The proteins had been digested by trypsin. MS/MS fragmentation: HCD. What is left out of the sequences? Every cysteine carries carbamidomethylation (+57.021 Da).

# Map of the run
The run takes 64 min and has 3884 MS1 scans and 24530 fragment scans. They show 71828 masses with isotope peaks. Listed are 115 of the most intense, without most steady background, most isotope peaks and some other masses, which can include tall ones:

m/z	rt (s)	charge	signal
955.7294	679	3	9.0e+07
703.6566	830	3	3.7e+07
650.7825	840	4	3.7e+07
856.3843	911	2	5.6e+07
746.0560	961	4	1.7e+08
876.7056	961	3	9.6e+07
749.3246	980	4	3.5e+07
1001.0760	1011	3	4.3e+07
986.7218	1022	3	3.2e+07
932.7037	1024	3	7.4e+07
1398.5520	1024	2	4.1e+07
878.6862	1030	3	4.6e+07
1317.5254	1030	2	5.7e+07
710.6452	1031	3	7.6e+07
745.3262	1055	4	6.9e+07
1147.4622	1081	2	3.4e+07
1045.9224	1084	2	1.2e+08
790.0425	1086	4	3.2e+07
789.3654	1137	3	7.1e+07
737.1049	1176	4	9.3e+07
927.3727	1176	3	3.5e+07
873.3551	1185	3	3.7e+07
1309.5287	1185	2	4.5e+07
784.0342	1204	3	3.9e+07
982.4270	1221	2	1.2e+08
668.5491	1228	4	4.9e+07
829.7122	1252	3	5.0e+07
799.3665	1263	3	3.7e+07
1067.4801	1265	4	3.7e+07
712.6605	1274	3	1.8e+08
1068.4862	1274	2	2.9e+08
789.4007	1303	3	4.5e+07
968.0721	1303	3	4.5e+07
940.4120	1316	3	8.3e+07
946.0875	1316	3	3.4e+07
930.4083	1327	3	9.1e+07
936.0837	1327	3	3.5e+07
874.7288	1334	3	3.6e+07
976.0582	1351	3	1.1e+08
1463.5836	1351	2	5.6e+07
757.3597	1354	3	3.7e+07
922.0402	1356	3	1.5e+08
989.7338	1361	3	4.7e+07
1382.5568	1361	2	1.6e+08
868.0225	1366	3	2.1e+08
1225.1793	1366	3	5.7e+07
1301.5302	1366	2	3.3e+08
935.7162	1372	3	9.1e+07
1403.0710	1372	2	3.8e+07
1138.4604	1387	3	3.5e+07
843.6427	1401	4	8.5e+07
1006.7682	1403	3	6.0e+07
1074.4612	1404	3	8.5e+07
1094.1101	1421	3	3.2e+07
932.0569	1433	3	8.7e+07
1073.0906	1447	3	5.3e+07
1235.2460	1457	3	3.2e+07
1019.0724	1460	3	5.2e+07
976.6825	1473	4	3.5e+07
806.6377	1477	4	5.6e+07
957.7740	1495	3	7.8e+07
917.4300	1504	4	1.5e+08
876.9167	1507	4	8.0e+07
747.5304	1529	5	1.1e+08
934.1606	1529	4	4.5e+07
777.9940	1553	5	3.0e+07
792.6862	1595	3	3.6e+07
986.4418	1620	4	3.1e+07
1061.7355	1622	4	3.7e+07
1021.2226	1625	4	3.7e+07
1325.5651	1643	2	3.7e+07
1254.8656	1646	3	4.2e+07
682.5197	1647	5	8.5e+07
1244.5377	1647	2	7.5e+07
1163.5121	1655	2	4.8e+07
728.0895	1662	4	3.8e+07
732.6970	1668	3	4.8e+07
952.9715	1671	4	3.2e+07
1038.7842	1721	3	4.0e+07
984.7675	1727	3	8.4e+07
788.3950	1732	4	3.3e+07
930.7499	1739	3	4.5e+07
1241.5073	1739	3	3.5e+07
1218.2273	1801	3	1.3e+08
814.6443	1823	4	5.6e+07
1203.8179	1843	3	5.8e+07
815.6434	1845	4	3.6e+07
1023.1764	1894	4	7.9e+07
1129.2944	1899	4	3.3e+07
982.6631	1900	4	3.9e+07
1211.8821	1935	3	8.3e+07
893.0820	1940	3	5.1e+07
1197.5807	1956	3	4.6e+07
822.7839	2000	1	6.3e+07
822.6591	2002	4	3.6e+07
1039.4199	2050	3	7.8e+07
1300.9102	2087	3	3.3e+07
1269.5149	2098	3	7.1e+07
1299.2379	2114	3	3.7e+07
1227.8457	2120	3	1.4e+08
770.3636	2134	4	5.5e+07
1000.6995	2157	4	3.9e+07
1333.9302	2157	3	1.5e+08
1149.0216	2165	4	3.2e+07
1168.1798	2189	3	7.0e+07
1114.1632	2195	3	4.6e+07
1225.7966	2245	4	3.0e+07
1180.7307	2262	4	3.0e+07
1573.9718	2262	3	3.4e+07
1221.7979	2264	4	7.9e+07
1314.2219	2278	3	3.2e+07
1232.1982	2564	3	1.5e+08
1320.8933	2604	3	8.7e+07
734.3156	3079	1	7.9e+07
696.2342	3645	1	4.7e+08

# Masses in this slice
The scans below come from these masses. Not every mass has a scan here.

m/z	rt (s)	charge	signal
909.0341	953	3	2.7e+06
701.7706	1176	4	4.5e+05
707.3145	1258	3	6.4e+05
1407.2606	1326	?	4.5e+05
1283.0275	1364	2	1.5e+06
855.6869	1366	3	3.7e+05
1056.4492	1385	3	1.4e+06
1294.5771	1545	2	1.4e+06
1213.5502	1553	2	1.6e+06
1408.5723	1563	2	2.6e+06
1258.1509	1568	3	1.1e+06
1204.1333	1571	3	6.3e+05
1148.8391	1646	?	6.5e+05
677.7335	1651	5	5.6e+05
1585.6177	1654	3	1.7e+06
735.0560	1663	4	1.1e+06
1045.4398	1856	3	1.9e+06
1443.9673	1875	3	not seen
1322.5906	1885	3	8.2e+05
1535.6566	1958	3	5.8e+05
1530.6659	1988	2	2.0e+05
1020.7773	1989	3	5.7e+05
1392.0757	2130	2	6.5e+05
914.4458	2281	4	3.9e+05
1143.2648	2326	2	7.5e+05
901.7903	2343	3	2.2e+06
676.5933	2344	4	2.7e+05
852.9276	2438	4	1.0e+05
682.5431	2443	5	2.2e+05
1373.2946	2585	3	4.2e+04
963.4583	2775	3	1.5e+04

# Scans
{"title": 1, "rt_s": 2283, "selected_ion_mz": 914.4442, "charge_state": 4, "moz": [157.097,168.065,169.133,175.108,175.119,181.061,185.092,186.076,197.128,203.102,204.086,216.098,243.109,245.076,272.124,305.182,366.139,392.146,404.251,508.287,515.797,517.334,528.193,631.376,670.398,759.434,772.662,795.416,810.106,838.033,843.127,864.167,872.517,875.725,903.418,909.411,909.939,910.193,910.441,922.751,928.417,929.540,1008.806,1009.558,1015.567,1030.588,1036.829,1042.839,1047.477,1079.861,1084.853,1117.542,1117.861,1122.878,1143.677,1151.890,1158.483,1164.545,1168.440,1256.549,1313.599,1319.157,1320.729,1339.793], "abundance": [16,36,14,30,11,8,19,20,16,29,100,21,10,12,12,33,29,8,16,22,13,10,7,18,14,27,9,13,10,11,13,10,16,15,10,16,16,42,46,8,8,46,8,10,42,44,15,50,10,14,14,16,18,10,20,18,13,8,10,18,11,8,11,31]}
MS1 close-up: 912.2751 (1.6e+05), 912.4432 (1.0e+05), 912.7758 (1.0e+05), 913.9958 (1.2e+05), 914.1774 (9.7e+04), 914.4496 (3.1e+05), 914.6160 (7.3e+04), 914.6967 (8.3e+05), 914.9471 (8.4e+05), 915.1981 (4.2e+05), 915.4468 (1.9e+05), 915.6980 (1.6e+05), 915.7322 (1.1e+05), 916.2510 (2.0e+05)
Peaks accounted for:
| m/z | ion |
|---|---|
| 305.18 | y3+ +GTK |
| 404.25 | y4+ +V |
| 517.33 | y5+ +L |
| 631.38 | y6+ +N |
| 759.43 | y7+ +Q |
| 872.52 | y8+ +L |
| 929.54 | y9+ +G |
| 1030.59 | y10+ +T |
| 515.80 | y10++ |
| 1143.68 | y11+ +I |
| 1339.79 | y13+ +PV |
| 670.40 | y13++ |
| 1079.86 | y31+++ |
| 203.10 | b2+ +TT |
| 1158.48 | b22++ |
| 772.66 | b22+++ |
| 1256.55 | b24++ +PV |
| 838.03 | b24+++ |
| 875.73 | b25+++ +I |
| 909.41 | b26+++ +T |
| 928.42 | b27+++ +G |
| 1008.81 | b29+++ +LQ |
| 185.09 | b2-H2O+ |
| 272.12 | b3-H2O+ |
| 175.11 | a2+ |
| 909.94 | p-H2O++++ |
| 910.19 | p-NH3++++ |
| 157.10 | int. VG |
| 169.13 | int. PV-CO |
| 197.13 | int. PV |
| 216.10 | int. SQ |
| 243.11 | int. QN |
| 910.44 | p-NH3++++ isotope |
Candidate: TTSQNSQGSQQSAHSSCHPSFAPVITGLQNLVGTK (prob. 0.90)

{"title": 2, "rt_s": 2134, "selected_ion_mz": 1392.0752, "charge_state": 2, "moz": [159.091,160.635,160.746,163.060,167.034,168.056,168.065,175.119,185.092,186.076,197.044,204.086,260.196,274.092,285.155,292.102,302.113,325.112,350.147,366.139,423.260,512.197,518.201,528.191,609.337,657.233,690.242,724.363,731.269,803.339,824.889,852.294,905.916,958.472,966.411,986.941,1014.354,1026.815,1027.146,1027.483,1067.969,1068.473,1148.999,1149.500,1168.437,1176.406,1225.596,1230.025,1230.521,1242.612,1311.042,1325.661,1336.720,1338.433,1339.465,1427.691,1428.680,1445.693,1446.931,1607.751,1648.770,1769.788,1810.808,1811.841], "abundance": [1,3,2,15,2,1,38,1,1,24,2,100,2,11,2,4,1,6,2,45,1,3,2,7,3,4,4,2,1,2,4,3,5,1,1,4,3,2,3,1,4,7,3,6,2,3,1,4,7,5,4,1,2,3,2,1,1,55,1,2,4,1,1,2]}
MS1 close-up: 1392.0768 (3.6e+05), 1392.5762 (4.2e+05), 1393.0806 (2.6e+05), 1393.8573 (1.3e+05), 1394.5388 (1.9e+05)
Peaks accounted for:
| m/z | ion |
|---|---|
| 260.20 | y2+ +IK |
| 423.26 | y3+ +Y |
| 609.34 | y4+ +W |
| 724.36 | y5+ +D |
| 958.47 | y7+ +SF |
| 285.16 | b3+ +GNL |
| 803.34 | b7-NH3+ |
| 168.07 | HexNAc-2H2O oxonium |
| 186.08 | HexNAc-H2O oxonium |
| 204.09 | HexNAc oxonium |
| 366.14 | HexHexNAc oxonium |
| 528.19 | Hex2HexNAc oxonium |
| 824.89 | Y2++ |
| 905.92 | Y3++ |
| 986.94 | Y4++ |
| 1067.97 | Y5++ |
| 1242.61 | Y0+ |
| 1445.69 | Y1+ |
| 1648.77 | Y2+ |
| 1810.81 | Y3+ |
| 302.11 | int. DW |
| 350.15 | int. WY |
| 159.09 | imm(W) |
| 1068.47 | Y5++ isotope |
Candidate: GNLSFDWYIK carrying about 1541 Da of N-glycan of unsettled composition (prob. 0.90)

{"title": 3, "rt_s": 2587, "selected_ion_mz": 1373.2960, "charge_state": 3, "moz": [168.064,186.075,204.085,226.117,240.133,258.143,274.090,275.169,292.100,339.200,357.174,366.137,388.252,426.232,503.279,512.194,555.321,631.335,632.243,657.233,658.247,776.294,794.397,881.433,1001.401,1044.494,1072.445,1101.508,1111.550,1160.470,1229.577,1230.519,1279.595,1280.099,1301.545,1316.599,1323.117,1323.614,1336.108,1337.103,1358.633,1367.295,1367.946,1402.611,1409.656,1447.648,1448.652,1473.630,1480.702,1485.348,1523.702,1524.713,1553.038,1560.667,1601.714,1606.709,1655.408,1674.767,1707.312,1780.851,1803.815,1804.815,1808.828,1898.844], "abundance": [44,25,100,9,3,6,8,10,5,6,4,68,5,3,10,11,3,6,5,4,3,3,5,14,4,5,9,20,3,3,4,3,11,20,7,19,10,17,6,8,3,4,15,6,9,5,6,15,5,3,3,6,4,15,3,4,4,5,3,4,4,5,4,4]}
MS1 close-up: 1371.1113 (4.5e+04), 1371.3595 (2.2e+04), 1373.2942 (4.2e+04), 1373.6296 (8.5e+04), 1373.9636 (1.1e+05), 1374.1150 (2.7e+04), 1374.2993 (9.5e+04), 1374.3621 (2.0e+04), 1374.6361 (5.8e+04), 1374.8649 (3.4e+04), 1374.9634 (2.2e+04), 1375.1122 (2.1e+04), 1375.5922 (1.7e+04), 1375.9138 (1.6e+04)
Peaks accounted for:
| m/z | ion |
|---|---|
| 275.17 | y2+ +QK |
| 388.25 | y3+ +I |
| 503.28 | y4+ +D |
| 631.34 | y5+ +Q |
| 794.40 | y6+ +Y |
| 881.43 | y7+ +S |
| 1044.49 | y8+ +Y |
| 1101.51 | y9+ +G |
| 1229.58 | y10+ +Q |
| 1316.60 | y11+ +S |
| 1447.65 | y12+ +M |
| 1674.77 | y14+ +NL |
| 1803.82 | y15+ +E |
| 1279.60 | y22++ |
| 1323.12 | y23++ +S |
| 1358.63 | y24++ +A |
| 1523.70 | y28++ |
| 632.24 | b6+ |
| 776.29 | b8+ +GS |
| 1001.40 | b11+ +GPA |
| 1072.45 | b12+ +A |
| 1230.52 | b14+ +SA |
| 1301.55 | b15+ +A |
| 1402.61 | b16+ +T |
| 1473.63 | b17+ +A |
| 1560.67 | b18+ +S |
| 1898.84 | b21+ +PQL |
| 258.14 | y2-NH3+ |
| 1367.30 | p-H2O+++ |
| 226.12 | int. GPA |
| 240.13 | int. PAA |
| 339.20 | int. PQL |
| 357.17 | int. IEN |
| 426.23 | int. SPQL |
| 1280.10 | y22++ isotope |
| 1323.61 | y23++ isotope |
| 1448.65 | y12+ isotope |
| 1804.82 | y15+ isotope |
Candidate: AGSCQQGSGPAASAATASPQLSSEIENLMSQGYSYQDIQK (prob. 0.99)

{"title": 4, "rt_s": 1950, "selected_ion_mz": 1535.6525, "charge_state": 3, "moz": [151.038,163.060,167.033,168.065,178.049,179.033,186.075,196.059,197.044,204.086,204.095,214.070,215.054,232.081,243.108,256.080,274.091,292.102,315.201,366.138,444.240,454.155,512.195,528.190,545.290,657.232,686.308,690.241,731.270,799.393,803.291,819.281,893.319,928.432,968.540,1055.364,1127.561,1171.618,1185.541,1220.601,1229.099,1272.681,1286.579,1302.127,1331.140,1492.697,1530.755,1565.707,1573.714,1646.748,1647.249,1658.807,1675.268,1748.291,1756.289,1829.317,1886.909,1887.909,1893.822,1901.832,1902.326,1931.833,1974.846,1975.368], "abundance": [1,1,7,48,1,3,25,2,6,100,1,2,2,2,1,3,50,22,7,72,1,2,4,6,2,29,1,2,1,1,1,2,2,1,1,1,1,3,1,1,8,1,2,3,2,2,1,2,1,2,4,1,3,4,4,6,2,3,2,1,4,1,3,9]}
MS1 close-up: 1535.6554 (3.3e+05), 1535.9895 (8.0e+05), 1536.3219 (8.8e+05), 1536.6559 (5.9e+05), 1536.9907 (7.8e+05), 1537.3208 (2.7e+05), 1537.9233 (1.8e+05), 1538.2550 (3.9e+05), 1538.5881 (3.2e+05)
Peaks accounted for:
| m/z | ion |
|---|---|
| 315.20 | y3+ +PAK |
| 444.24 | y4+ +E |
| 545.29 | y5+ +T |
| 968.54 | y9+ |
| 686.31 | b7+ |
| 799.39 | b8+ +I |
| 928.43 | b9+ +E |
| 1185.54 | b12+ +GEA |
| 1286.58 | b13+ +T |
| 168.07 | HexNAc-2H2O oxonium |
| 186.08 | HexNAc-H2O oxonium |
| 204.09 | HexNAc oxonium |
| 274.09 | NeuAc-H2O oxonium |
| 292.10 | NeuAc oxonium |
| 366.14 | HexHexNAc oxonium |
| 512.20 | HexHexNAcFuc oxonium |
| 528.19 | Hex2HexNAc oxonium |
| 657.23 | HexHexNAcNeuAc oxonium |
| 1127.56 | Y0++ |
| 1229.10 | Y1++ |
| 1302.13 | Y1+Fuc++ |
| 1492.70 | Y4++ |
| 1573.71 | Y5++ |
| 243.11 | int. NQ |
Candidate: ADGTVNQIEGEATPVN[Glycan:HexNAc4Hex5Fuc1NeuAc2]LTEPAK (prob. 0.90)

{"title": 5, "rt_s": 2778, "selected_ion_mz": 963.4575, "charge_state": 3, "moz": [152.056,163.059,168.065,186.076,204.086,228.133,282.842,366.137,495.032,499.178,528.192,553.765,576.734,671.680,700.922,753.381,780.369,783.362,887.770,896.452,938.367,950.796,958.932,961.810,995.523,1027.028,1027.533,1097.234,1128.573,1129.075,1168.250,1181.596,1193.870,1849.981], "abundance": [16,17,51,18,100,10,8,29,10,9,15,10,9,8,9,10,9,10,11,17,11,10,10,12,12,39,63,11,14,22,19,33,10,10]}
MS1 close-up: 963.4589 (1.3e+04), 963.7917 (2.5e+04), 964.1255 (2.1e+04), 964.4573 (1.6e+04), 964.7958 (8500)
Peaks accounted for:
| m/z | ion |
|---|---|
| 783.36 | y7+ |
| 896.45 | y8+ +L |
| 995.52 | y9+ +V |
| 1181.60 | y10+ +W |
| 228.13 | b2+ +LN |
| 168.07 | HexNAc-2H2O oxonium |
| 186.08 | HexNAc-H2O oxonium |
| 204.09 | HexNAc oxonium |
| 366.14 | HexHexNAc oxonium |
| 528.19 | Hex2HexNAc oxonium |
| 1027.03 | Y1++ |
| 1128.57 | Y2++ |
| 1849.98 | Y0+ |
| 1027.53 | Y1++ isotope |
| 1129.08 | Y2++ isotope |
Candidate: LNITNIWVLDYFGGPK, glycosylated (about 1038 Da of glycan, composition uncertain) (prob. 0.90)

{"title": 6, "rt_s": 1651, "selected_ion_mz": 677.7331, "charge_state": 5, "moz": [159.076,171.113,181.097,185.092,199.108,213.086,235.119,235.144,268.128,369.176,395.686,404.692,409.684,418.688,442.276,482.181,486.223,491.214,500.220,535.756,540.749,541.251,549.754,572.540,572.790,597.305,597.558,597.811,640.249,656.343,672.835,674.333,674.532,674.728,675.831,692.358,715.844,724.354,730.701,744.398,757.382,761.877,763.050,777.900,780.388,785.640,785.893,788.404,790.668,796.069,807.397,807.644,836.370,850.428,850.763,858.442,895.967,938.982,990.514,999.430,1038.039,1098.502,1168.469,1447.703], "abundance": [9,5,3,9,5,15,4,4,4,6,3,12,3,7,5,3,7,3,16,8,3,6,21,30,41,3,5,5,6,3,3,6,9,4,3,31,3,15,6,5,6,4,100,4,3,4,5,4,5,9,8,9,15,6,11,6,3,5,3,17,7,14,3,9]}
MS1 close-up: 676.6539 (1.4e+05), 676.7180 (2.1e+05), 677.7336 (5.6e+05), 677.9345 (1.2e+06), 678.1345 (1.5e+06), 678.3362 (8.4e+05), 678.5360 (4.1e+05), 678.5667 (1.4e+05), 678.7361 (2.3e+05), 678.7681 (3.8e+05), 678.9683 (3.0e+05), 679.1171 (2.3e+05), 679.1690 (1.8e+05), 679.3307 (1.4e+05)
Peaks accounted for:
| m/z | ion |
|---|---|
| 442.28 | y4+ |
| 744.40 | y7+ +SNT |
| 858.44 | y8+ +N |
| 675.83 | y13++ |
| 1447.70 | y14+ +P |
| 724.35 | y14++ |
| 788.40 | y15++ +K |
| 938.98 | y18++ +STI |
| 1038.04 | y20++ +PT |
| 692.36 | y20+++ |
| 730.70 | y21+++ +D |
| 763.05 | y22+++ +P |
| 796.07 | y23+++ +V |
| 850.43 | y24+++ +Y |
| 159.08 | b2+ +SA |
| 640.25 | b6+ |
| 836.37 | b8+ +PV |
| 418.69 | b8++ |
| 999.43 | b9+ +Y |
| 500.22 | b9++ |
| 1098.50 | b10+ +V |
| 549.75 | b10++ |
| 715.84 | y14-NH3++ |
| 409.68 | b8-H2O++ |
| 491.21 | b9-H2O++ |
| 540.75 | b10-H2O++ |
| 674.33 | p-NH3^5 |
| 171.11 | int. GI |
| 181.10 | int. PT-H2O |
| 185.09 | int. SP |
| 199.11 | int. PT |
| 213.09 | int. PD |
| 235.12 | int. PH |
| 482.18 | int. SPHC |
| 674.53 | p-NH3^5 isotope |
| 674.73 | p-NH3^5 2nd isotope |
| 850.76 | y24+++ isotope |
Candidate: SASPHCPVYVPDPTSTIKPGPNSHNSNTPGIR (prob. 0.90)

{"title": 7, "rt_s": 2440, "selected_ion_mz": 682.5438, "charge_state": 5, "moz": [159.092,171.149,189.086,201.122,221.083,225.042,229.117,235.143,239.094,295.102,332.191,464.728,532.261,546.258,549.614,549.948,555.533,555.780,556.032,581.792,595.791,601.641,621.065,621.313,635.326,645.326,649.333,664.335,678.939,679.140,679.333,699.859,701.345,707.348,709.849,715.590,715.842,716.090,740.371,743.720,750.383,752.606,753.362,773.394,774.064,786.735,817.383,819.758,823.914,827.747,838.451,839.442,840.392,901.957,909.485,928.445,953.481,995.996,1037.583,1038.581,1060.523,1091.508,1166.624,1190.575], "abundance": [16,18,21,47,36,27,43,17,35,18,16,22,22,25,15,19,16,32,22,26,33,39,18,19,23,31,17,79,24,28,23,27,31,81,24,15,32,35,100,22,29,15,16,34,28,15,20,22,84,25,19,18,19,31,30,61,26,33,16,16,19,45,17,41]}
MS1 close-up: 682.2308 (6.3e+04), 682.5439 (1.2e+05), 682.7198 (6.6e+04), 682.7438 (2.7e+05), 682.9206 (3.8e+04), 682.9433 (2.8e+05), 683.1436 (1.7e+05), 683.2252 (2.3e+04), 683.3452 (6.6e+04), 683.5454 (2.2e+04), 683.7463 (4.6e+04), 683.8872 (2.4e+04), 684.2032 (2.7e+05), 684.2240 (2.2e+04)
Peaks accounted for:
| m/z | ion |
|---|---|
| 332.19 | y4+ |
| 838.45 | y9+ |
| 909.49 | y10+ +A |
| 1037.58 | y11+ +K |
| 1166.62 | y12+ +E |
| 649.33 | y13++ +M |
| 699.86 | y14++ +T |
| 750.38 | y15++ +T |
| 823.91 | y16++ +F |
| 549.61 | y16+++ |
| 901.96 | y18++ +GV |
| 601.64 | y18+++ |
| 635.33 | y19+++ +T |
| 996.00 | y20++ +S |
| 664.34 | y20+++ |
| 1060.52 | y21++ +E |
| 707.35 | y21+++ |
| 740.37 | y22+++ +V |
| 773.39 | y23+++ +V |
| 827.75 | y24+++ +Y |
| 928.45 | b9+ |
| 464.73 | b9++ |
| 1091.51 | b10+ +Y |
| 546.26 | b10++ |
| 1190.58 | b11+ +V |
| 595.79 | b11++ |
| 645.33 | b12++ +V |
| 709.85 | b13++ +E |
| 753.36 | b14++ +S |
| 201.12 | y2-NH3+ |
| 678.94 | p-H2O^5 |
| 679.14 | p-NH3^5 |
| 189.09 | int. ST |
| 229.12 | int. VE |
| 159.09 | imm(W) |
| 549.95 | y16+++ isotope |
| 1038.58 | y11+ isotope |
Candidate: IKWGDAGAEYVVESTGVFTTMEKAGAHLQGGAK (prob. 0.99)

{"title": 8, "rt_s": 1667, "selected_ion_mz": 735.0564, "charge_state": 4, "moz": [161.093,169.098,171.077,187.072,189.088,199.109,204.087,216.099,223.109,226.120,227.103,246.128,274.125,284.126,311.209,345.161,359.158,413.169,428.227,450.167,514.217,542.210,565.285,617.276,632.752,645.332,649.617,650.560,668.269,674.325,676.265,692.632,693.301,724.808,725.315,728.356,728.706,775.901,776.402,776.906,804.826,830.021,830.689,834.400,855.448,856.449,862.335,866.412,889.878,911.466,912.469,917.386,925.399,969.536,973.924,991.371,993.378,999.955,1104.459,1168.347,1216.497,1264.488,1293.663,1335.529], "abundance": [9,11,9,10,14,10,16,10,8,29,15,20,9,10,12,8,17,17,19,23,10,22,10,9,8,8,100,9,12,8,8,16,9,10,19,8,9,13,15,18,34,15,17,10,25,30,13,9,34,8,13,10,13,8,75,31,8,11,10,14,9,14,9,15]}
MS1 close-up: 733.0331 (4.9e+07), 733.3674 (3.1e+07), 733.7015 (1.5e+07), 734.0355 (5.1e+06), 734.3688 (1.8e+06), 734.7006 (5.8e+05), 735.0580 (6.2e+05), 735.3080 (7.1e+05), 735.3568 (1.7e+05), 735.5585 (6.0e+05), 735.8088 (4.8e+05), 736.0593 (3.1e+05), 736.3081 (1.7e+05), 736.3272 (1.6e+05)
Peaks accounted for:
| m/z | ion |
|---|---|
| 428.23 | y4+ |
| 565.29 | y5+ +H |
| 725.32 | y6+ +C |
| 1104.46 | y9+ +SYE |
| 1264.49 | y10+ +C |
| 632.75 | y10++ |
| 1335.53 | y11+ +A |
| 668.27 | y11++ |
| 724.81 | y12++ +L |
| 804.83 | y13++ +C |
| 889.88 | y15++ +GI |
| 925.40 | y16++ +A |
| 973.92 | y17++ +P |
| 649.62 | y17+++ |
| 692.63 | y18+++ +E |
| 830.02 | y22+++ |
| 189.09 | b2+ +ST |
| 450.17 | b4+ +CT |
| 676.27 | b6+ +PE |
| 862.34 | b8+ +GE |
| 991.37 | b9+ +E |
| 1216.50 | b12+ +PAG |
| 171.08 | b2-H2O+ |
| 161.09 | a2+ |
| 169.10 | int. PA |
| 187.07 | int. EG |
| 199.11 | int. TP |
| 226.12 | int. PAG |
| 227.10 | int. PE |
| 246.13 | int. IC-CO |
| 274.13 | int. IC |
| 284.13 | int. PEG |
| 345.16 | int. CLA |
| 413.17 | int. PEGE |
| 542.21 | int. PEGEE |
Candidate: STCTPEGEEPAGICLACSYECHGSHK (prob. 0.99)

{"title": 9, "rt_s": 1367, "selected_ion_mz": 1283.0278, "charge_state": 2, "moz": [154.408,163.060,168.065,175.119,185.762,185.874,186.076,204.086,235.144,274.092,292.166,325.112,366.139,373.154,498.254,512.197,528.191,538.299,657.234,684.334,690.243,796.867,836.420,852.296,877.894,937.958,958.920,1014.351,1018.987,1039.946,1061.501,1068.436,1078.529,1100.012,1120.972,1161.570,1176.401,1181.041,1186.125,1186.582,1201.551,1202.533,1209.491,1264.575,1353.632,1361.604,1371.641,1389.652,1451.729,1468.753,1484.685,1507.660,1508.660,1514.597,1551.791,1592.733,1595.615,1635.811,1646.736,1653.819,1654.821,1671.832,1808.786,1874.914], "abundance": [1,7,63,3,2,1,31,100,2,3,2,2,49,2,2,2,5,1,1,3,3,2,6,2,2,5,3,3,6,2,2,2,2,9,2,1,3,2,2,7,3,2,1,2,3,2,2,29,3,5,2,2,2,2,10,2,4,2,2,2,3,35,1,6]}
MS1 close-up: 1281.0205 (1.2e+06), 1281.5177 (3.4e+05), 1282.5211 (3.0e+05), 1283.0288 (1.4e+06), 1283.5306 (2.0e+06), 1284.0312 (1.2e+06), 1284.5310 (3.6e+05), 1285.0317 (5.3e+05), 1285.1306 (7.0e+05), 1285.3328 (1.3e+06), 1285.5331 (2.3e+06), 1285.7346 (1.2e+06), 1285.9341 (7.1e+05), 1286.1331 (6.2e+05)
Peaks accounted for:
| m/z | ion |
|---|---|
| 498.25 | y4+ |
| 684.33 | y5+ +W |
| 168.07 | HexNAc-2H2O oxonium |
| 186.08 | HexNAc-H2O oxonium |
| 204.09 | HexNAc oxonium |
| 366.14 | HexHexNAc oxonium |
| 528.19 | Hex2HexNAc oxonium |
| 796.87 | Y2++ |
| 877.89 | Y3++ |
| 958.92 | Y4++ |
| 1039.95 | Y5++ |
| 1186.58 | Y0+ |
| 1389.65 | Y1+ |
| 1592.73 | Y2+ |
Candidate: N[Glycan:HexNAc2Hex6]TTSVWYTSK (prob. 0.90)

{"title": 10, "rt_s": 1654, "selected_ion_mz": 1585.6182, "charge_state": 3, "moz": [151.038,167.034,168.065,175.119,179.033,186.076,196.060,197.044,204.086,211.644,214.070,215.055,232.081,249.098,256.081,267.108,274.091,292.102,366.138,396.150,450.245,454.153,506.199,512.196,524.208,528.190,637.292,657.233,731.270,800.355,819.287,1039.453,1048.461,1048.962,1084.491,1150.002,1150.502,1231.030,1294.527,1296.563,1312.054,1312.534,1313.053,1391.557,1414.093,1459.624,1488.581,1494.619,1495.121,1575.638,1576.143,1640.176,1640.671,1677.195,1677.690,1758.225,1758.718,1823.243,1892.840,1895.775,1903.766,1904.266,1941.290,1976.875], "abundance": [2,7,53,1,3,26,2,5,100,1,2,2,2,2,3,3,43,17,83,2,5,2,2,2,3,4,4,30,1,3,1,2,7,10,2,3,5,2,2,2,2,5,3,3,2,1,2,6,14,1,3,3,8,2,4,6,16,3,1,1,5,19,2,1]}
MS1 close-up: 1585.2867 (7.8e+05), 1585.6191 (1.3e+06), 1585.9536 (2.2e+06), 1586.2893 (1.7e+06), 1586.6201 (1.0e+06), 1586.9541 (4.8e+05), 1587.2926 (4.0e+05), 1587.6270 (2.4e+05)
Peaks accounted for:
| m/z | ion |
|---|---|
| 175.12 | y1+ +R |
| 450.25 | y3+ +FQ |
| 267.11 | b2+ +EH |
| 396.15 | b3+ +E |
| 524.21 | b5+ +GA |
| 637.29 | b6+ +I |
| 800.36 | b7+ +Y |
| 249.10 | b2-H2O+ |
| 506.20 | b5-H2O+ |
| 168.07 | HexNAc-2H2O oxonium |
| 186.08 | HexNAc-H2O oxonium |
| 204.09 | HexNAc oxonium |
| 274.09 | NeuAc-H2O oxonium |
| 292.10 | NeuAc oxonium |
| 366.14 | HexHexNAc oxonium |
| 512.20 | HexHexNAcFuc oxonium |
| 528.19 | Hex2HexNAc oxonium |
| 657.23 | HexHexNAcNeuAc oxonium |
| 1048.46 | Y1++ |
| 1150.00 | Y2++ |
| 1231.03 | Y3++ |
| 1312.05 | Y4++ |
| 1892.84 | Y0+ |
| 1048.96 | Y1++ isotope |
| 1150.50 | Y2++ isotope |
Candidate: EHEGAIYPDNTTDFQR carrying about 2862 Da of N-glycan of unsettled composition (prob. 0.90)

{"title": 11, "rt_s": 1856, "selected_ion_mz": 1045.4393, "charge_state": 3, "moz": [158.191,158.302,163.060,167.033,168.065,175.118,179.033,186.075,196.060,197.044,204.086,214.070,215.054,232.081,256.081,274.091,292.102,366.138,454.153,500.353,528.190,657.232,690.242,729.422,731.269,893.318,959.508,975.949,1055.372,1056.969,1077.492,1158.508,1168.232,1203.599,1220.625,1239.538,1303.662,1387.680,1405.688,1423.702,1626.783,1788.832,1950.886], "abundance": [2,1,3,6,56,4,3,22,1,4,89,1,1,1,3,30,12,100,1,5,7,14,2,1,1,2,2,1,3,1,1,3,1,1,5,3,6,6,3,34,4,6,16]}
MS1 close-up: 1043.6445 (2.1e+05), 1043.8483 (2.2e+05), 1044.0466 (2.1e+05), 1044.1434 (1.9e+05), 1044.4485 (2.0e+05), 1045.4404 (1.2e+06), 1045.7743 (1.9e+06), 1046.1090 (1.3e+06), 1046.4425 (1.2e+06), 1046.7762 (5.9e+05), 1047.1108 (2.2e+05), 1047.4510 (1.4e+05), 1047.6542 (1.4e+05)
Peaks accounted for:
| m/z | ion |
|---|---|
| 175.12 | y1+ +R |
| 500.35 | y4+ +LLV |
| 729.42 | y6+ +ND |
| 959.51 | y8+ +TE |
| 168.07 | HexNAc-2H2O oxonium |
| 186.08 | HexNAc-H2O oxonium |
| 204.09 | HexNAc oxonium |
| 274.09 | NeuAc-H2O oxonium |
| 292.10 | NeuAc oxonium |
| 366.14 | HexHexNAc oxonium |
| 528.19 | Hex2HexNAc oxonium |
| 657.23 | HexHexNAcNeuAc oxonium |
| 975.95 | Y4++ |
| 1056.97 | Y5++ |
| 1220.63 | Y0+ |
| 1423.70 | Y1+ |
| 1626.78 | Y2+ |
| 1788.83 | Y3+ |
| 1950.89 | Y4+ |
Candidate: N[Glycan:HexNAc4Hex5NeuAc1]FTENDLLVR (prob. 0.90)

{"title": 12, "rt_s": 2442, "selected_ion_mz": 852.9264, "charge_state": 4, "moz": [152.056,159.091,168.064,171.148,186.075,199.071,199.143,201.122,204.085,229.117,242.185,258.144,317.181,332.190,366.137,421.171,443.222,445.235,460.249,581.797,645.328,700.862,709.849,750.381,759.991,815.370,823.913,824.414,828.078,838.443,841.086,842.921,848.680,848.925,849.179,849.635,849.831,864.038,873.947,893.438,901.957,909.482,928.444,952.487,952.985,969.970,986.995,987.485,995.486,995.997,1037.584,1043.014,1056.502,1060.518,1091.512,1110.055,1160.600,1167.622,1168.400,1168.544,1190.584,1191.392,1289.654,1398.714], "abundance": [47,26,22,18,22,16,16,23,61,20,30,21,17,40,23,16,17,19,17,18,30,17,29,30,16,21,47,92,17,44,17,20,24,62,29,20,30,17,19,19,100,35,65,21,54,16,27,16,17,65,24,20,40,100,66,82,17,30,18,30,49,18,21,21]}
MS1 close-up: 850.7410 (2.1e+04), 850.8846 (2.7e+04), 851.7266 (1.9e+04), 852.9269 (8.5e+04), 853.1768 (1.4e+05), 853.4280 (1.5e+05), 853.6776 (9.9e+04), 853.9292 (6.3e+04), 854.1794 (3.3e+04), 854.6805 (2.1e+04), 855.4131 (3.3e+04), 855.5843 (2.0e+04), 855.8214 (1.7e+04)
The same neutral mass as scan 7, at another charge and at about the same time. The peaks in common include scan 7's y9+, y10+, y11+, y15++, y16++, y18++, y20++ and y21++.
Peaks accounted for:
| m/z | ion |
|---|---|
| 332.19 | y4+ |
| 460.25 | y5+ +Q |
| 838.44 | y9+ |
| 909.48 | y10+ +A |
| 1037.58 | y11+ +K |
| 1398.71 | y14+ +TME |
| 750.38 | y15++ +T |
| 823.91 | y16++ +F |
| 901.96 | y18++ +GV |
| 952.49 | y19++ +T |
| 996.00 | y20++ +S |
| 1060.52 | y21++ +E |
| 1110.06 | y22++ +V |
| 242.19 | b2+ +IK |
| 928.44 | b9+ |
| 1091.51 | b10+ +Y |
| 1190.58 | b11+ +V |
| 1289.65 | b12+ +V |
| 645.33 | b12++ |
| 709.85 | b13++ +E |
| 1056.50 | b20++ |
| 201.12 | y2-NH3+ |
| 258.14 | y3-NH3+ |
| 443.22 | y5-NH3+ |
| 893.44 | y18-NH3++ |
| 987.00 | y20-H2O++ |
| 987.49 | y20-NH3++ |
| 848.68 | p-NH3++++ |
| 171.15 | int. VV-CO |
| 199.14 | int. VV |
| 229.12 | int. VE |
| 421.17 | int. GAEY |
| 159.09 | imm(W) |
| 824.41 | y16++ isotope |
| 848.93 | p-NH3++++ isotope |
| 849.18 | p-NH3++++ 2nd isotope |
Candidate: IKWGDAGAEYVVESTGVFTTMEKAGAHLQGGAK (prob. 0.99)

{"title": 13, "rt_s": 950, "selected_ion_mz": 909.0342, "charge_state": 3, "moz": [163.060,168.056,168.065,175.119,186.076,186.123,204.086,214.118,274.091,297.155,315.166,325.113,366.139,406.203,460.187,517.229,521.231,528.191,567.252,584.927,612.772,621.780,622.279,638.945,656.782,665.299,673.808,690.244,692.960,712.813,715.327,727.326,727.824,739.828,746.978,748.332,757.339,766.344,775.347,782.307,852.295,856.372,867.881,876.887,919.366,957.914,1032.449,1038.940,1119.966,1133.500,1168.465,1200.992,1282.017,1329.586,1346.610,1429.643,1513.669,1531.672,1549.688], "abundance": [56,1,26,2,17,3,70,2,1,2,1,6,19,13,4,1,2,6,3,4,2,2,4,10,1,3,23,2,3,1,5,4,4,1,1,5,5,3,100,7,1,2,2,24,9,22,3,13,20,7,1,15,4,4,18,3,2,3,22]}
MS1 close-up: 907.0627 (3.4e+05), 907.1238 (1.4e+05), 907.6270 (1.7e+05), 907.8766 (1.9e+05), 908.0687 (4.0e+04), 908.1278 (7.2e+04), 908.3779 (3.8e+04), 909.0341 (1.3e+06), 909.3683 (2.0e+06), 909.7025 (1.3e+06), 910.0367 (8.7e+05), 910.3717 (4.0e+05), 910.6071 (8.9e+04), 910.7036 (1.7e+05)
Peaks accounted for:
| m/z | ion |
|---|---|
| 175.12 | y1+ +R |
| 406.20 | y4+ +GSS |
| 521.23 | y5+ +D |
| 622.28 | y6+ +T |
| 782.31 | y7+ +C |
| 919.37 | y8+ +H |
| 460.19 | y8++ |
| 1032.45 | y9+ +L |
| 1133.50 | y10+ +T |
| 567.25 | y10++ |
| 214.12 | b2+ +NV |
| 315.17 | b3+ +T |
| 297.16 | b3-H2O+ |
| 186.12 | a2+ |
| 168.07 | HexNAc-2H2O oxonium |
| 186.08 | HexNAc-H2O oxonium |
| 204.09 | HexNAc oxonium |
| 366.14 | HexHexNAc oxonium |
| 517.23 | Y1+++ |
| 528.19 | Hex2HexNAc oxonium |
| 584.93 | Y2+++ |
| 638.95 | Y3+++ |
| 673.81 | Y0++ |
| 692.96 | Y4+++ |
| 746.98 | Y5+++ |
| 775.35 | Y1++ |
| 876.89 | Y2++ |
| 957.91 | Y3++ |
| 1038.94 | Y4++ |
| 1119.97 | Y5++ |
| 1346.61 | Y0+ |
| 1549.69 | Y1+ |
Candidate: N[Glycan:HexNAc2Hex6]VTLHCTDGSSR (prob. 0.90)

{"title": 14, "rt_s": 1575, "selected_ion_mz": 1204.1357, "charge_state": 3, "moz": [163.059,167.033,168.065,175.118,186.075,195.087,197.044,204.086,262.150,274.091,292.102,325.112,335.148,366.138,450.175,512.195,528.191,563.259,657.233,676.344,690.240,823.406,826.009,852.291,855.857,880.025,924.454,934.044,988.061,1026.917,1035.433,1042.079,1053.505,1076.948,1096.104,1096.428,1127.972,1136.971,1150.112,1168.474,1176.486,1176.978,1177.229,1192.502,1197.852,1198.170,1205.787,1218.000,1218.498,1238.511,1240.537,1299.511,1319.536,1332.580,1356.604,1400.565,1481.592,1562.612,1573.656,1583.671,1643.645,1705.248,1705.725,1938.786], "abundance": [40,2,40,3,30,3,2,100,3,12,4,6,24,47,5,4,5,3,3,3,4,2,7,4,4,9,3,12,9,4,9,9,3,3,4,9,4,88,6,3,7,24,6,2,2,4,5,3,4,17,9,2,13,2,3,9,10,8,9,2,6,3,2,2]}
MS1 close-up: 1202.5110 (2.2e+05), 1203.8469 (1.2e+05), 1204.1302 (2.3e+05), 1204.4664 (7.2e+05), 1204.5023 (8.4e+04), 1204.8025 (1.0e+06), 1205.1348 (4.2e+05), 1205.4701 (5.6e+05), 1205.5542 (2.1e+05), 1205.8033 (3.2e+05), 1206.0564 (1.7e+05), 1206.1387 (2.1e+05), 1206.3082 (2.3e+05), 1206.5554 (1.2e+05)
Peaks accounted for:
| m/z | ion |
|---|---|
| 175.12 | y1+ +R |
| 335.15 | y2+ +C |
| 450.18 | y3+ +D |
| 563.26 | y4+ +I |
| 676.34 | y5+ +L |
| 823.41 | y6+ +F |
| 924.45 | y7+ +T |
| 1053.51 | y8+ +E |
| 1356.60 | y11+ +SSE |
| 1573.66 | y13+ +GC |
| 855.86 | y14++ +H |
| 168.07 | HexNAc-2H2O oxonium |
| 186.08 | HexNAc-H2O oxonium |
| 204.09 | HexNAc oxonium |
| 366.14 | HexHexNAc oxonium |
| 528.19 | Hex2HexNAc oxonium |
| 826.01 | Y2+++ |
| 880.03 | Y3+++ |
| 934.04 | Y4+++ |
| 988.06 | Y5+++ |
| 1035.43 | Y0++ |
| 1136.97 | Y1++ |
| 1238.51 | Y2++ |
| 1319.54 | Y3++ |
| 1400.57 | Y4++ |
| 1481.59 | Y5++ |
| 195.09 | int. HG |
Candidate: GNSTHGCSSEETFLIDCR carrying about 1541 Da of N-glycan of unsettled composition (prob. 0.90)

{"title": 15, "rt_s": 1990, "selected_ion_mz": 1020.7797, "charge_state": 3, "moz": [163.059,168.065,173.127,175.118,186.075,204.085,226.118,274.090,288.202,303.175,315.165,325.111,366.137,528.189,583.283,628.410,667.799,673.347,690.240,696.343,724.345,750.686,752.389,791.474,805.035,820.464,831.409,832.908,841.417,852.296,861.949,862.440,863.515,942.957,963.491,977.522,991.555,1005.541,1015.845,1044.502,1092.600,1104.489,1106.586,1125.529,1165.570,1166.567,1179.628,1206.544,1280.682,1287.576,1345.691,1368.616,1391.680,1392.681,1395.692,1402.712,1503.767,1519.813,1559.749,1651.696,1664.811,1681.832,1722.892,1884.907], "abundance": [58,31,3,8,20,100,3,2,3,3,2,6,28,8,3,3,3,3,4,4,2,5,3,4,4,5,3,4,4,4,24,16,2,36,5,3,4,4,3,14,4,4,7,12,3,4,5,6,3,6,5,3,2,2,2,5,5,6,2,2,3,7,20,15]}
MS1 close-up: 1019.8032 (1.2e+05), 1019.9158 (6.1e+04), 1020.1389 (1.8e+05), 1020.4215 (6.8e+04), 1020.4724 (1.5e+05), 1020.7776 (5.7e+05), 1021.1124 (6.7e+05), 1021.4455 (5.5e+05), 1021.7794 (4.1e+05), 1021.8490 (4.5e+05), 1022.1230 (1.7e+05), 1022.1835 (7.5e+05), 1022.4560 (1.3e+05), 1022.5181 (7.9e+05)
Peaks accounted for:
| m/z | ion |
|---|---|
| 175.12 | y1+ +R |
| 288.20 | y2+ +L |
| 628.41 | y5+ +NLL |
| 791.47 | y6+ +Y |
| 991.56 | y8+ +EA |
| 1092.60 | y9+ +T |
| 1179.63 | y10+ +S |
| 1280.68 | y11+ +T |
| 1395.69 | y12+ +D |
| 168.07 | HexNAc-2H2O oxonium |
| 186.08 | HexNAc-H2O oxonium |
| 204.09 | HexNAc oxonium |
| 366.14 | HexHexNAc oxonium |
| 528.19 | Hex2HexNAc oxonium |
| 750.69 | Y3+++ |
| 841.42 | Y0++ |
| 942.96 | Y1++ |
| 1044.50 | Y2++ |
| 1125.53 | Y3++ |
| 1206.54 | Y4++ |
| 1287.58 | Y5++ |
| 1681.83 | Y0+ |
| 1884.91 | Y1+ |
Candidate: TAN[Glycan:HexNAc2Hex6]DTSTEAYNLLLR (prob. 0.90)

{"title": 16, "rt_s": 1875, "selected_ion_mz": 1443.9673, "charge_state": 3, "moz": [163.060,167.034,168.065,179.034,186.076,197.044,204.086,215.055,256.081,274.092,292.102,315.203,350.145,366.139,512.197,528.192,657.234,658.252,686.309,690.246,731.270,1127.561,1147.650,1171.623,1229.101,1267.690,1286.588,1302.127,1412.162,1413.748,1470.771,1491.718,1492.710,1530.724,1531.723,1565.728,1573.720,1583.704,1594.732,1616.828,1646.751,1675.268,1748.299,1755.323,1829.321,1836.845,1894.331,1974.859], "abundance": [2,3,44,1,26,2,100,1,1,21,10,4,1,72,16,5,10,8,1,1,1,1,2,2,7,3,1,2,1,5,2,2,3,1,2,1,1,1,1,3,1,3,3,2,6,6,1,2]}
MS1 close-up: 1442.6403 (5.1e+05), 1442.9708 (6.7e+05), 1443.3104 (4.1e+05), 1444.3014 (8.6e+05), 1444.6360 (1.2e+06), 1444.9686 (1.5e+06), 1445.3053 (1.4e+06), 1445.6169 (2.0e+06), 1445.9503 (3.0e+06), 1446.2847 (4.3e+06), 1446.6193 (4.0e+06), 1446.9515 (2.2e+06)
Peaks accounted for: no assignments
Candidate: not identified

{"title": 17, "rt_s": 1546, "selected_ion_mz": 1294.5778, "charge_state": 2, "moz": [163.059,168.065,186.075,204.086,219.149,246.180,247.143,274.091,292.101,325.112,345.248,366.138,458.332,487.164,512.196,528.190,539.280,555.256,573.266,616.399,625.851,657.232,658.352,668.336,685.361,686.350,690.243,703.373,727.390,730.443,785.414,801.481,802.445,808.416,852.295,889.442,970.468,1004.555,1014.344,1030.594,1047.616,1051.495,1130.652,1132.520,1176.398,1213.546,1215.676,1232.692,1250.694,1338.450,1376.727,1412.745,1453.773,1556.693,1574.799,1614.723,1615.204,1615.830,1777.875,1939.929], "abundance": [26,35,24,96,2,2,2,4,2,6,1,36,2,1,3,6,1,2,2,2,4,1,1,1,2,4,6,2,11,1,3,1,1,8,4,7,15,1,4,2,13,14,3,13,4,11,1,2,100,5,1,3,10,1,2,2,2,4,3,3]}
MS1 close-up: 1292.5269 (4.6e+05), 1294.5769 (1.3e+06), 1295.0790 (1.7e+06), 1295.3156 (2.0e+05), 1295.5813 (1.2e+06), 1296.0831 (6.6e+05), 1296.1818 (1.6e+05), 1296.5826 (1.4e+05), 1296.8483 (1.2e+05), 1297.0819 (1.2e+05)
Peaks accounted for:
| m/z | ion |
|---|---|
| 246.18 | y2+ +VK |
| 345.25 | y3+ +V |
| 458.33 | y4+ +L |
| 616.40 | y6+ +GT |
| 730.44 | y7+ +N |
| 801.48 | y8+ +A |
| 247.14 | b2+ +VF |
| 703.37 | b7+ |
| 802.45 | b8+ +V |
| 573.27 | b6-NH3+ |
| 685.36 | b7-H2O+ |
| 686.35 | b7-NH3+ |
| 785.41 | b8-NH3+ |
| 219.15 | a2+ |
| 168.07 | HexNAc-2H2O oxonium |
| 186.08 | HexNAc-H2O oxonium |
| 204.09 | HexNAc oxonium |
| 366.14 | HexHexNAc oxonium |
| 528.19 | Hex2HexNAc oxonium |
| 625.85 | Y1++ |
| 727.39 | Y2++ |
| 808.42 | Y3++ |
| 889.44 | Y4++ |
| 970.47 | Y5++ |
| 1047.62 | Y0+ |
| 1250.69 | Y1+ |
| 1453.77 | Y2+ |
| 1615.83 | Y3+ |
| 1777.88 | Y4+ |
| 1939.93 | Y5+ |
Candidate: VFANGTLVVK with an N-glycan of about 1541 Da, composition not settled (prob. 0.90)

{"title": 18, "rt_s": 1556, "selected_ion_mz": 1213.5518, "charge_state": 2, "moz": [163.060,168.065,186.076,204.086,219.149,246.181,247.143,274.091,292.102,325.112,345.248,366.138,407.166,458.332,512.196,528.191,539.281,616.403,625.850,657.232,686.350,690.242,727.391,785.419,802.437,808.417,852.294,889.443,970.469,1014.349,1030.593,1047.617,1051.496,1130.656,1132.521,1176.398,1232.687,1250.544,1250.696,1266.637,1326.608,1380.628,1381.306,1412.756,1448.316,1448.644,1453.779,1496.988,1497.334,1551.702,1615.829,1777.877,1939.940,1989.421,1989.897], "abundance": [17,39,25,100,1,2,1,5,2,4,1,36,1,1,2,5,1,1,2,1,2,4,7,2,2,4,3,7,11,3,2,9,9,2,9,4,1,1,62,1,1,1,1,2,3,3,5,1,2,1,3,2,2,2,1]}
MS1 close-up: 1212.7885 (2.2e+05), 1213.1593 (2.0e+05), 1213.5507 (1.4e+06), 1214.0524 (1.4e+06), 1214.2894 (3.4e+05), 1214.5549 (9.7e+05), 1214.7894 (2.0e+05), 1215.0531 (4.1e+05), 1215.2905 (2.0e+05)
Peaks accounted for:
| m/z | ion |
|---|---|
| 246.18 | y2+ +VK |
| 345.25 | y3+ +V |
| 458.33 | y4+ +L |
| 616.40 | y6+ +GT |
| 247.14 | b2+ +VF |
| 802.44 | b8+ |
| 686.35 | b7-NH3+ |
| 785.42 | b8-NH3+ |
| 219.15 | a2+ |
| 168.07 | HexNAc-2H2O oxonium |
| 186.08 | HexNAc-H2O oxonium |
| 204.09 | HexNAc oxonium |
| 366.14 | HexHexNAc oxonium |
| 528.19 | Hex2HexNAc oxonium |
| 625.85 | Y1++ |
| 727.39 | Y2++ |
| 808.42 | Y3++ |
| 889.44 | Y4++ |
| 970.47 | Y5++ |
| 1047.62 | Y0+ |
| 1250.70 | Y1+ |
| 1453.78 | Y2+ |
| 1615.83 | Y3+ |
| 1777.88 | Y4+ |
| 1939.94 | Y5+ |
Candidate: VFANGTLVVK, glycosylated (about 1378 Da of glycan, composition uncertain) (prob. 0.90)

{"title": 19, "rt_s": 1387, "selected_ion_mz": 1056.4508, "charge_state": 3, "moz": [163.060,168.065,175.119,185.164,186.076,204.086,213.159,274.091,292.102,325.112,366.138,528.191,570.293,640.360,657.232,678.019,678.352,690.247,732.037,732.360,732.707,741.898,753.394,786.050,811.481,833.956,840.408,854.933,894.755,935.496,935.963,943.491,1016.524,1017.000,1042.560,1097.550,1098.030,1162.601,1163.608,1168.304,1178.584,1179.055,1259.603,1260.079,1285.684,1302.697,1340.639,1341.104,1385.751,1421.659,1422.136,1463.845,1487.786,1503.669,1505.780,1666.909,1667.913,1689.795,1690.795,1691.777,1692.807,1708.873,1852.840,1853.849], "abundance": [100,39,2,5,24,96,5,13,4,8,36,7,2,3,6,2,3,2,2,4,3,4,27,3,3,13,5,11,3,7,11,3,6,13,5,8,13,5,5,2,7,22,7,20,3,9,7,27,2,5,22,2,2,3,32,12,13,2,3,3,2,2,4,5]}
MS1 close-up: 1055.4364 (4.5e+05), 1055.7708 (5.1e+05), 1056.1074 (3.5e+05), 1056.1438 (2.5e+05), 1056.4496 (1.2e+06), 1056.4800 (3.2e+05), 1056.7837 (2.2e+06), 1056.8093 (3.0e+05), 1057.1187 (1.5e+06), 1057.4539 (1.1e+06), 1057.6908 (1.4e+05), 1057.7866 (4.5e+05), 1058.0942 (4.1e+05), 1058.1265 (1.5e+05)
Peaks accounted for:
| m/z | ion |
|---|---|
| 213.16 | b2+ +VL |
| 943.49 | b8+ |
| 1042.56 | b9+ +V |
| 570.29 | b10-NH3++ |
| 185.16 | a2+ |
| 168.07 | HexNAc-2H2O oxonium |
| 186.08 | HexNAc-H2O oxonium |
| 204.09 | HexNAc oxonium |
| 366.14 | HexHexNAc oxonium |
| 528.19 | Hex2HexNAc oxonium |
| 732.36 | Y5+++ |
| 753.39 | Y1++ |
| 854.93 | Y2++ |
| 935.96 | Y3++ |
| 1017.00 | Y4++ |
| 1098.03 | Y5++ |
| 1302.70 | Y0+ |
| 1505.78 | Y1+ |
| 1708.87 | Y2+ |
Candidate: VLLTYDTHVNK with an N-glycan of about 1865 Da, composition not settled (prob. 0.90)

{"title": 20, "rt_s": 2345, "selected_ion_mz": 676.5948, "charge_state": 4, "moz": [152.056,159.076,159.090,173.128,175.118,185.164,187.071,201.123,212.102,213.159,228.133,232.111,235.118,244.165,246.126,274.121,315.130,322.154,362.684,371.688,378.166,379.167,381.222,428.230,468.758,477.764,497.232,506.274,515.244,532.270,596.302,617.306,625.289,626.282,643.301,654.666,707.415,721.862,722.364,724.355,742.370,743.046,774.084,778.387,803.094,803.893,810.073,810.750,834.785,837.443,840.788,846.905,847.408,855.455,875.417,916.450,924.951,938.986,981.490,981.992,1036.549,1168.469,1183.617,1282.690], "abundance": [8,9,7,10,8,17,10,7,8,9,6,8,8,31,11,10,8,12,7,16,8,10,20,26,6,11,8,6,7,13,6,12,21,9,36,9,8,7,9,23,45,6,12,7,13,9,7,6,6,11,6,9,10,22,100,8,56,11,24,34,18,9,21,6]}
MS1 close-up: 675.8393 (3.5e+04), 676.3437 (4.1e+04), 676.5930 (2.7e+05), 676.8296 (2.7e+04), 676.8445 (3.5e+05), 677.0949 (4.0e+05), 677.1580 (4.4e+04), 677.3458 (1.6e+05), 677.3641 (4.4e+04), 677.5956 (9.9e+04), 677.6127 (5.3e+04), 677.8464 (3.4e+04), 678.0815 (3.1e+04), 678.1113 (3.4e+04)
Peaks accounted for:
| m/z | ion |
|---|---|
| 244.17 | y2+ +PK |
| 381.22 | y3+ +H |
| 707.42 | y7+ |
| 1036.55 | y10+ +SNQ |
| 1183.62 | y11+ +F |
| 1282.69 | y12+ +V |
| 428.23 | y12+++ |
| 721.86 | y13++ +C |
| 846.91 | y15++ +SY |
| 875.42 | y16++ +G |
| 924.95 | y17++ +V |
| 981.49 | y18++ +L |
| 654.67 | y18+++ |
| 515.24 | b5+ |
| 643.30 | b6+ +Q |
| 742.37 | b7+ +V |
| 855.46 | b8+ +L |
| 212.10 | b2-H2O+ |
| 497.23 | b5-H2O+ |
| 625.29 | b6-H2O+ |
| 626.28 | b6-NH3+ |
| 724.36 | b7-H2O+ |
| 837.44 | b8-H2O+ |
| 159.08 | int. AD-CO |
| 173.13 | int. TV-CO |
| 185.16 | int. VL-CO |
| 187.07 | int. AD |
| 201.12 | int. TV |
| 213.16 | int. VL |
| 228.13 | int. QV |
| 235.12 | int. HP |
| 315.13 | int. ADQ |
| 722.36 | y13++ isotope |
| 847.41 | y15++ isotope |
| 981.99 | y18++ isotope |
Candidate: QTVADQVLVGSYCVFSNQGGLVHPK (prob. 0.99)

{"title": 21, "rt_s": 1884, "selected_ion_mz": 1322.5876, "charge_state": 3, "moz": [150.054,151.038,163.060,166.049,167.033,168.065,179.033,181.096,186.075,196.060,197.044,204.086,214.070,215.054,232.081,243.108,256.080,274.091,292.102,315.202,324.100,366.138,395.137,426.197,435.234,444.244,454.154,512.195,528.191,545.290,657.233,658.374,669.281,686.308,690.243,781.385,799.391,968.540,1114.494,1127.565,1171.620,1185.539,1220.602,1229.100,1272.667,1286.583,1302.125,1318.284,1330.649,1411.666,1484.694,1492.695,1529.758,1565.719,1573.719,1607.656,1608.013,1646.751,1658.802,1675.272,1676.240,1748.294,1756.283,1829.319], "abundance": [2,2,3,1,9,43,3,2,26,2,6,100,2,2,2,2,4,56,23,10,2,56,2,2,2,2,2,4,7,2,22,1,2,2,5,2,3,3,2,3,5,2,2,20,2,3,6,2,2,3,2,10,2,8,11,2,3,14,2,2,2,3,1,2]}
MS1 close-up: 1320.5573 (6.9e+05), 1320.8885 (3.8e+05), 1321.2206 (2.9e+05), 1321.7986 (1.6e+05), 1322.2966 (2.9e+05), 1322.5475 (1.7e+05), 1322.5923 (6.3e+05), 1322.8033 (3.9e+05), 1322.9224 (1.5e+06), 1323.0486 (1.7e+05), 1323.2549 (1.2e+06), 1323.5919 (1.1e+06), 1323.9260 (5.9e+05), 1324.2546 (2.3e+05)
Peaks accounted for:
| m/z | ion |
|---|---|
| 315.20 | y3+ +PAK |
| 444.24 | y4+ +E |
| 545.29 | y5+ +T |
| 658.37 | y6+ +L |
| 968.54 | y9+ +PVN |
| 686.31 | b7+ |
| 799.39 | b8+ +I |
| 1114.49 | b11+ +EGE |
| 1185.54 | b12+ +A |
| 1286.58 | b13+ +T |
| 426.20 | b5-H2O+ |
| 669.28 | b7-NH3+ |
| 781.39 | b8-H2O+ |
| 168.07 | HexNAc-2H2O oxonium |
| 186.08 | HexNAc-H2O oxonium |
| 204.09 | HexNAc oxonium |
| 366.14 | HexHexNAc oxonium |
| 512.20 | HexHexNAcFuc oxonium |
| 528.19 | Hex2HexNAc oxonium |
| 1127.57 | Y0++ |
| 1229.10 | Y1++ |
| 1302.13 | Y1+Fuc++ |
| 1330.65 | Y2++ |
| 1411.67 | Y3++ |
| 1492.70 | Y4++ |
| 1573.72 | Y5++ |
| 243.11 | int. NQ |
Candidate: ADGTVNQIEGEATPVNLTEPAK, glycosylated (about 1712 Da of glycan, composition uncertain) (prob. 0.90)

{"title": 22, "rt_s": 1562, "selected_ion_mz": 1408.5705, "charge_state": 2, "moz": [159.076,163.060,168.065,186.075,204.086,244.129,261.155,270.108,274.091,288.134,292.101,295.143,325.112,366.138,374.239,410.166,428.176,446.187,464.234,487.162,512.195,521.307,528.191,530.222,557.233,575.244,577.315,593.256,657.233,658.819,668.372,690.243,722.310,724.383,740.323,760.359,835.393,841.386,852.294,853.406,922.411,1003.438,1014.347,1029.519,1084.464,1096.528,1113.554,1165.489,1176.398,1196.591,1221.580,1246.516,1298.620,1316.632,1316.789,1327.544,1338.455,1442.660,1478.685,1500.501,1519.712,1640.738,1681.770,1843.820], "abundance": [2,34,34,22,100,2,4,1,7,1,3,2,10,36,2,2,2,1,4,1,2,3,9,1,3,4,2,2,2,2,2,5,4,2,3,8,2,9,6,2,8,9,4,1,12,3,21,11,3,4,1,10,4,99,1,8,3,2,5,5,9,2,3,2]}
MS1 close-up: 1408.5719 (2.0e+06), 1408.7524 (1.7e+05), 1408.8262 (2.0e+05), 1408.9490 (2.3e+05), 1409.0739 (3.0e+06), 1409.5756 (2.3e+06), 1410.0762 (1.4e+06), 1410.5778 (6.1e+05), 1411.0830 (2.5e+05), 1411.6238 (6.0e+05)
Peaks accounted for:
| m/z | ion |
|---|---|
| 261.16 | y2+ +NK |
| 374.24 | y3+ +I |
| 521.31 | y4+ +F |
| 668.37 | y5+ +F |
| 159.08 | b2+ +SA |
| 446.19 | b5+ +EGT |
| 593.26 | b6+ +F |
| 740.32 | b7+ +F |
| 853.41 | b8+ +I |
| 244.13 | y2-NH3+ |
| 270.11 | b3-H2O+ |
| 428.18 | b5-H2O+ |
| 575.24 | b6-H2O+ |
| 722.31 | b7-H2O+ |
| 835.39 | b8-H2O+ |
| 168.07 | HexNAc-2H2O oxonium |
| 186.08 | HexNAc-H2O oxonium |
| 204.09 | HexNAc oxonium |
| 366.14 | HexHexNAc oxonium |
| 528.19 | Hex2HexNAc oxonium |
| 658.82 | Y1++ |
| 760.36 | Y2++ |
| 841.39 | Y3++ |
| 922.41 | Y4++ |
| 1003.44 | Y5++ |
| 1113.55 | Y0+ |
| 1316.63 | Y1+ |
| 1519.71 | Y2+ |
| 1681.77 | Y3+ |
| 1843.82 | Y4+ |
| 295.14 | int. FF |
Candidate: SAEGTFFINK with an N-glycan of about 1703 Da, composition not settled (prob. 0.90)

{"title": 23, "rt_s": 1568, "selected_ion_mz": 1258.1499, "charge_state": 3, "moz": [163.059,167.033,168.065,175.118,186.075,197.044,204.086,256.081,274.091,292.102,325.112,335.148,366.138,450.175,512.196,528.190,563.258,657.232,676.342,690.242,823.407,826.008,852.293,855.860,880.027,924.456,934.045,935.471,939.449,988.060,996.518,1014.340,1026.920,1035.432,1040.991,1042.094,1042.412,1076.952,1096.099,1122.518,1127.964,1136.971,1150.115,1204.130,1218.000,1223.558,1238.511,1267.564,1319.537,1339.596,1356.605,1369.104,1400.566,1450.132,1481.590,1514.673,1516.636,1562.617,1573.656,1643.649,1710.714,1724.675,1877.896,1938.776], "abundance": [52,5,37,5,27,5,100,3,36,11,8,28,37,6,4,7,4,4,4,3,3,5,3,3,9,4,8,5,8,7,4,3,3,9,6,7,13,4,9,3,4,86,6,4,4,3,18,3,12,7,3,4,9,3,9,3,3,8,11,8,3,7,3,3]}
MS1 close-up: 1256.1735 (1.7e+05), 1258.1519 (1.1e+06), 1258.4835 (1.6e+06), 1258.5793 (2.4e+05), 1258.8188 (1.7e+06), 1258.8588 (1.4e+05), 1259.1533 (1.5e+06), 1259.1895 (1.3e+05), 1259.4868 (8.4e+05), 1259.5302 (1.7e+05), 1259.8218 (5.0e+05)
Peaks accounted for:
| m/z | ion |
|---|---|
| 175.12 | y1+ +R |
| 335.15 | y2+ +C |
| 450.18 | y3+ +D |
| 563.26 | y4+ +I |
| 676.34 | y5+ +L |
| 823.41 | y6+ +F |
| 924.46 | y7+ +T |
| 1356.61 | y11+ |
| 1516.64 | y12+ +C |
| 1573.66 | y13+ +G |
| 1710.71 | y14+ +H |
| 855.86 | y14++ |
| 168.07 | HexNAc-2H2O oxonium |
| 186.08 | HexNAc-H2O oxonium |
| 204.09 | HexNAc oxonium |
| 366.14 | HexHexNAc oxonium |
| 528.19 | Hex2HexNAc oxonium |
| 826.01 | Y2+++ |
| 880.03 | Y3+++ |
| 934.05 | Y4+++ |
| 988.06 | Y5+++ |
| 1035.43 | Y0++ |
| 1136.97 | Y1++ |
| 1238.51 | Y2++ |
| 1319.54 | Y3++ |
| 1400.57 | Y4++ |
| 1481.59 | Y5++ |
Candidate: GNSTHGCSSEETFLIDCR carrying about 1703 Da of N-glycan of unsettled composition (prob. 0.90)

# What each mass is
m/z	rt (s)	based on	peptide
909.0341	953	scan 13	N[Glycan:HexNAc2Hex6]VTLHCTDGSSR
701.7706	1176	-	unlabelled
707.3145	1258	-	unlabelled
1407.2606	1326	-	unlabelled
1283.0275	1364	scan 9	N[Glycan:HexNAc2Hex6]TTSVWYTSK
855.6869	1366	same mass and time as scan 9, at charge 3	N[Glycan:HexNAc2Hex6]TTSVWYTSK
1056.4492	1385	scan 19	VLLTYDTHVNK with an N-glycan of about 1865 Da, composition not settled
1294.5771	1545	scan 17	VFANGTLVVK carrying about 1541 Da of N-glycan of unsettled composition
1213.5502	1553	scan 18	VFANGTLVVK plus an N-glycan near 1378 Da; its composition is open
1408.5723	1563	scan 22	SAEGTFFINK, glycosylated (about 1703 Da of glycan, composition uncertain)
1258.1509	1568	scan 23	GNSTHGCSSEETFLIDCR plus an N-glycan near 1703 Da; its composition is open
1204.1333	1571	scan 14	GNSTHGCSSEETFLIDCR plus an N-glycan near 1541 Da; its composition is open
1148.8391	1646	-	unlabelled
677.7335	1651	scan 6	SASPHCPVYVPDPTSTIKPGPNSHNSNTPGIR
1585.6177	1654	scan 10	EHEGAIYPDNTTDFQR plus an N-glycan near 2862 Da; its composition is open
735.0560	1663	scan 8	STCTPEGEEPAGICLACSYECHGSHK
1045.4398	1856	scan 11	N[Glycan:HexNAc4Hex5NeuAc1]FTENDLLVR
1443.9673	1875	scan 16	unlabelled
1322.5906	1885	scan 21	ADGTVNQIEGEATPVNLTEPAK carrying about 1712 Da of N-glycan of unsettled composition
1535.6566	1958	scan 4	ADGTVNQIEGEATPVN[Glycan:HexNAc4Hex5Fuc1NeuAc2]LTEPAK
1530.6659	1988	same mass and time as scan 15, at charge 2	TAN[Glycan:HexNAc2Hex6]DTSTEAYNLLLR
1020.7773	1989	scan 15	TAN[Glycan:HexNAc2Hex6]DTSTEAYNLLLR
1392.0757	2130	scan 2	GNLSFDWYIK, glycosylated (about 1541 Da of glycan, composition uncertain)
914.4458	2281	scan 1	TTSQNSQGSQQSAHSSCHPSFAPVITGLQNLVGTK
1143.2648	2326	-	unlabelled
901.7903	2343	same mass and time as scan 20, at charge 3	QTVADQVLVGSYCVFSNQGGLVHPK
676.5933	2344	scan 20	QTVADQVLVGSYCVFSNQGGLVHPK
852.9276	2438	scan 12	IKWGDAGAEYVVESTGVFTTMEKAGAHLQGGAK
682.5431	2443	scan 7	IKWGDAGAEYVVESTGVFTTMEKAGAHLQGGAK
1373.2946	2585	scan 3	AGSCQQGSGPAASAATASPQLSSEIENLMSQGYSYQDIQK
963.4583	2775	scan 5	LNITNIWVLDYFGGPK carrying about 1038 Da of N-glycan of unsettled composition